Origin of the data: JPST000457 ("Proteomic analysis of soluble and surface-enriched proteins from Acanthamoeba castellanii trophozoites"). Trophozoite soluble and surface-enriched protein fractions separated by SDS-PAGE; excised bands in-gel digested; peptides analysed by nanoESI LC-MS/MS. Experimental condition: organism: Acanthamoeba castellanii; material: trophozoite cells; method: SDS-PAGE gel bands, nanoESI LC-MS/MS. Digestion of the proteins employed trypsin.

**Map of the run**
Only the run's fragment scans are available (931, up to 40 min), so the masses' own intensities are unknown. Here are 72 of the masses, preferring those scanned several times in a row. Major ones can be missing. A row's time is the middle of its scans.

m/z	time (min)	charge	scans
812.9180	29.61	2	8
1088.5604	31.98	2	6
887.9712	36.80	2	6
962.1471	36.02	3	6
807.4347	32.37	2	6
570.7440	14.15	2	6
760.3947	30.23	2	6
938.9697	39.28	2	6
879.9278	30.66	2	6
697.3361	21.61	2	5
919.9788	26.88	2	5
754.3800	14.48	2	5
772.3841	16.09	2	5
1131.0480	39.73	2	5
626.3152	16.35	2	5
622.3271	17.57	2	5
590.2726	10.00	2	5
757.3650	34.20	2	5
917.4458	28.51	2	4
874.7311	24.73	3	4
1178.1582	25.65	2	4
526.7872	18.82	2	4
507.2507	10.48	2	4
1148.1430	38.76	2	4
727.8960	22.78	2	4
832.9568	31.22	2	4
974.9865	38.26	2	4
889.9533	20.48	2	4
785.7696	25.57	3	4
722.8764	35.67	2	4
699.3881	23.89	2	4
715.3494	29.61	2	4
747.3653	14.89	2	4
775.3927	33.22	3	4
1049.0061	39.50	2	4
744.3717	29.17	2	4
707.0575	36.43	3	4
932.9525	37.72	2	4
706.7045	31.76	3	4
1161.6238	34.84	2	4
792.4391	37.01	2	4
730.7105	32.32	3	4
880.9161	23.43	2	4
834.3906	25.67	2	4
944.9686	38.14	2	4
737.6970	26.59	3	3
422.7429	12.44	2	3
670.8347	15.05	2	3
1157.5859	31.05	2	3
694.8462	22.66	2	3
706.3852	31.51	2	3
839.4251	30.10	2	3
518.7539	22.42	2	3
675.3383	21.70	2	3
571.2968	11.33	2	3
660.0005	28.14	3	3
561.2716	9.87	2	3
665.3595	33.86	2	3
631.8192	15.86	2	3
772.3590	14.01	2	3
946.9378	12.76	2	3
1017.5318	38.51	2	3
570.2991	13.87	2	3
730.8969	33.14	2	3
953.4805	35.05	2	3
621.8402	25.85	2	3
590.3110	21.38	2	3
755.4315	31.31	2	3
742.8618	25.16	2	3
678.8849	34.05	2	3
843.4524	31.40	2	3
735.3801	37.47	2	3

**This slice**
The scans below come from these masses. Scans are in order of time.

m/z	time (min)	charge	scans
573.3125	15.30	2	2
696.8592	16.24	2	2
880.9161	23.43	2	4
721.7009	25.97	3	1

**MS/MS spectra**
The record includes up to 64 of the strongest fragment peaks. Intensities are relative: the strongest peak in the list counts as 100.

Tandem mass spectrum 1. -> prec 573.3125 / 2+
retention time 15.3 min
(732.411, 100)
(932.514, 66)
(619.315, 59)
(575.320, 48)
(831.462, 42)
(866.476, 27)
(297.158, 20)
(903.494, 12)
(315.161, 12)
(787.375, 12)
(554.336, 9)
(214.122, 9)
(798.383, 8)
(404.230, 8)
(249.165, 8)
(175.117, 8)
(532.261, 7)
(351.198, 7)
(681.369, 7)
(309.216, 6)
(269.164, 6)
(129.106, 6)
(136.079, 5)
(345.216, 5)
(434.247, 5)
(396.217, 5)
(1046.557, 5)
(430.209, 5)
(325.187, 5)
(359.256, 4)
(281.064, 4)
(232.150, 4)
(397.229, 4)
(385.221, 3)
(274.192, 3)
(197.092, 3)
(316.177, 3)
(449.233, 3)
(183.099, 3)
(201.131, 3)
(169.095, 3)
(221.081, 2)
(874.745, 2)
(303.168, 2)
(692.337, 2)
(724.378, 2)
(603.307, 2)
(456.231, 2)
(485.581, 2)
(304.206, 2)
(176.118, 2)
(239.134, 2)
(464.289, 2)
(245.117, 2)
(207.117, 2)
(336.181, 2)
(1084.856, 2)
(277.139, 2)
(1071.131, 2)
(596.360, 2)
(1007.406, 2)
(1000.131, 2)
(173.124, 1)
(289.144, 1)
Annotated peaks:
175.117 → y1+ +R
303.168 → y2+ +Q
404.230 → y3+ +T
619.315 → y5+ +SQ
732.411 → y6+ +I
831.462 → y7+ +V
932.514 → y8+ +T
1046.557 → y9+ +N
214.122 → b2+ +VN
315.161 → b3+ +T
197.092 → b2-NH3+
297.158 → b3-H2O+
396.217 → b4-H2O+
596.360 → b6-H2O+
724.378 → b7-H2O+
176.118 → y1+ isotope
Leading candidate: VNTVISQTQR (confidence 0.99)

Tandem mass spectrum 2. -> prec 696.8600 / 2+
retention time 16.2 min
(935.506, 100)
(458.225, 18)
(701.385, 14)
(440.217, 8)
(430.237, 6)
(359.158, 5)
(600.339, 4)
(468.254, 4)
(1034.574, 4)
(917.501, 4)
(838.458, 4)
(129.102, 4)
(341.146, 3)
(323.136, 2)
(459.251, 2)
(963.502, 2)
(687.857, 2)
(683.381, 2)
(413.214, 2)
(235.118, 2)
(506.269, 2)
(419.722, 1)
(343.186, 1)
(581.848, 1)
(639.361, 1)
Annotated peaks:
430.237 → y4+
600.339 → y6+ +GL
701.385 → y7+ +T
838.458 → y8+ +H
419.722 → y8++
935.506 → y9+ +P
468.254 → y9++
1034.574 → y10+ +V
581.848 → y11++ +K
639.361 → y12++ +D
359.158 → b3+ +DDK
458.225 → b4+ +V
963.502 → b9+
413.214 → y4-NH3+
683.381 → y7-H2O+
917.501 → y9-H2O+
459.251 → y9-H2O++
341.146 → b3-H2O+
440.217 → b4-H2O+
687.857 → precursor-H2O++
235.118 → int PH
506.269 → int PHTGL
Leading candidate: DDKVPHTGLPGTR (confidence 0.99)

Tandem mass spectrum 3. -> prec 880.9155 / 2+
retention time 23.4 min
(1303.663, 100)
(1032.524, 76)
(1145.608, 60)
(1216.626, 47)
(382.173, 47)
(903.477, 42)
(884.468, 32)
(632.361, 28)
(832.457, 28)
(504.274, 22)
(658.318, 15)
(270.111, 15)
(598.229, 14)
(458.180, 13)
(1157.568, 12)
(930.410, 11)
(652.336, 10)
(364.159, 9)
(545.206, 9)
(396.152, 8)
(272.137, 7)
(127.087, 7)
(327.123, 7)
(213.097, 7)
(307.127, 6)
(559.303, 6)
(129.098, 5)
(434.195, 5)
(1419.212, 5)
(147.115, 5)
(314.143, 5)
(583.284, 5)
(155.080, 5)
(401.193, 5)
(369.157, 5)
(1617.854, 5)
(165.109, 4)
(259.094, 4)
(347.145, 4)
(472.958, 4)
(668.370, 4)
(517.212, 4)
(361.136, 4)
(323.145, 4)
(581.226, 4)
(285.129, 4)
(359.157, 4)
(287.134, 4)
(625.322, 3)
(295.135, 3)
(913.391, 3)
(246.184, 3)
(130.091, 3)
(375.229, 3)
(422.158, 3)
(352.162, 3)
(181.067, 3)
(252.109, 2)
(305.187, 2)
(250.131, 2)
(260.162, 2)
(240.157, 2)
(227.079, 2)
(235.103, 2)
Annotated peaks: no ion series assigned
Leading candidate: no peptide assigned

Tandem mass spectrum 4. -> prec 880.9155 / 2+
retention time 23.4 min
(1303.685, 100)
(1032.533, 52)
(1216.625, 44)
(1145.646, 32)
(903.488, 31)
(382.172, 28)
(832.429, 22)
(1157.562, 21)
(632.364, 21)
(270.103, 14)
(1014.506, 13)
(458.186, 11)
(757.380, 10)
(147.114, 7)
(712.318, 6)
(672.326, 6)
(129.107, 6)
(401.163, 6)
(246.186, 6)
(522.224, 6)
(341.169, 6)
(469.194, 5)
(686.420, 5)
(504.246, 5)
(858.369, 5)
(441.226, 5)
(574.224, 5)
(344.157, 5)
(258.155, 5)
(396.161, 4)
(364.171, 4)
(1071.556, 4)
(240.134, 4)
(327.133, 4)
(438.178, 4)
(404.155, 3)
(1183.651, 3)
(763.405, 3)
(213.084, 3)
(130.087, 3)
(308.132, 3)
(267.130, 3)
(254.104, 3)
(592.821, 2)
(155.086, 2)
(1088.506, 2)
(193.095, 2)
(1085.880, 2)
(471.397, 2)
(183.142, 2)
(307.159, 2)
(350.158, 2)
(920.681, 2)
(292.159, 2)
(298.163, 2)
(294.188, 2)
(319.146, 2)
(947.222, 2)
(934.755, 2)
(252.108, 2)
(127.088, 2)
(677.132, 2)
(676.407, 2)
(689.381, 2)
Annotated peaks:
147.114 → y1+ +K
246.186 → y2+ +V
632.364 → y5+ +KDE(me)
832.429 → y7+ +AE
903.488 → y8+ +A
1032.533 → y9+ +E
1145.646 → y10+ +L
1216.625 → y11+ +A
1303.685 → y12+ +S
155.086 → b2+ +GP
270.103 → b3+ +D
327.133 → b4+ +G
458.186 → b5+ +M
858.369 → b9+
129.107 → y1-H2O+
130.087 → y1-NH3+
1014.506 → y9-H2O+
252.108 → b3-H2O+
127.088 → a2+
213.084 → int PD
Leading candidate: GPDGMSALEAAEKDE(me)VK (confidence 0.45); alternatively GPDGMSALEAAEKD(me)EVK (confidence 0.25); alternatively GPDGMSALEAAEK(me)DEVK (confidence 0.15)

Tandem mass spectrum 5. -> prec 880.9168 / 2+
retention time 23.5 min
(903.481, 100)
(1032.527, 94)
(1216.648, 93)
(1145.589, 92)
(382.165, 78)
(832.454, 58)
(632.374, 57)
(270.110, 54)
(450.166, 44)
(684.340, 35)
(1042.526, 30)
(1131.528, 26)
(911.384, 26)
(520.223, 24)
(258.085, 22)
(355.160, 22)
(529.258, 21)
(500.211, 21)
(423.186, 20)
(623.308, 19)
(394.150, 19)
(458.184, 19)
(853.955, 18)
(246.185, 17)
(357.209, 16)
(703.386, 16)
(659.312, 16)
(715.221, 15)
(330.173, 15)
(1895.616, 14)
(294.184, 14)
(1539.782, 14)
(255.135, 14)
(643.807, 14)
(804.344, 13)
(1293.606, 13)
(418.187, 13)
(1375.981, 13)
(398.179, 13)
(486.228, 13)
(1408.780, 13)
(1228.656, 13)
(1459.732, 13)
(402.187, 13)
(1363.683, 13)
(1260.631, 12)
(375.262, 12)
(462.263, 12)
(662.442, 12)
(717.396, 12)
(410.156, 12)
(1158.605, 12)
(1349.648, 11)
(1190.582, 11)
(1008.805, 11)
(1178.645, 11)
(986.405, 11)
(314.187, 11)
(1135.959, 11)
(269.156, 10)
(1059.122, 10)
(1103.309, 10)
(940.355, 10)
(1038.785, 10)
Annotated peaks:
246.185 → y2+ +VK
632.374 → y5+ +KDE(me)
832.454 → y7+ +AE
903.481 → y8+ +A
1032.527 → y9+ +E
1145.589 → y10+ +L
1216.648 → y11+ +A
270.110 → b3+ +GPD
458.184 → b5+ +GM
643.807 → y12-NH3++
911.384 → b10-H2O+
Leading candidate: GPDGMSALEAAEKDE(me)VK (confidence 0.35); alternatively GPDGMSALEAAEKD(me)EVK (confidence 0.35); alternatively GPDGMSALEAAEK(me)DEVK (confidence 0.15)

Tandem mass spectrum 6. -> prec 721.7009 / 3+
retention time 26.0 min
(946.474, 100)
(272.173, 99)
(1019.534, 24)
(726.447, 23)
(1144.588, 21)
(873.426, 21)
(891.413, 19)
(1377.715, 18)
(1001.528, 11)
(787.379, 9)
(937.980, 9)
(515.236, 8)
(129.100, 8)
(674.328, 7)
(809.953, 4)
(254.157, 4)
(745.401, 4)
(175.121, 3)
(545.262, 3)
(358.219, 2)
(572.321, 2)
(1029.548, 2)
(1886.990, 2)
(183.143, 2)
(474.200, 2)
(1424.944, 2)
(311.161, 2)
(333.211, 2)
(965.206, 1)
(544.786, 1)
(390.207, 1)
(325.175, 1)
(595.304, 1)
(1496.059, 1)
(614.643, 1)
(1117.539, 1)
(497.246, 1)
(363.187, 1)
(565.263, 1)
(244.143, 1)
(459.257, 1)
Annotated peaks:
175.121 → y1+ +R
272.173 → y2+ +P
545.262 → y5+ +SAD
674.328 → y6+ +E
787.379 → y7+ +L
1144.588 → y10+ +PLF
515.236 → b5+
891.413 → b9+
1019.534 → b10+ +K
745.401 → b14++
809.953 → b15++ +E
946.474 → b18++ +SAD
254.157 → y2-H2O+
1029.548 → y9-H2O+
311.161 → b3-H2O+
497.246 → b5-H2O+
873.426 → b9-H2O+
1001.528 → b10-H2O+
937.980 → b18-NH3++
Leading candidate: KAEADGFTAKPLFLESADPR (confidence 0.90)

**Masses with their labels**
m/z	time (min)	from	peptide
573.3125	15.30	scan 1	VNTVISQTQR
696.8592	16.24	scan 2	DDKVPHTGLPGTR
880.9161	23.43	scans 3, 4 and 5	GPDGMSALEAAEKDE(me)VK (site uncertain)
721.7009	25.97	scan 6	KAEADGFTAKPLFLESADPR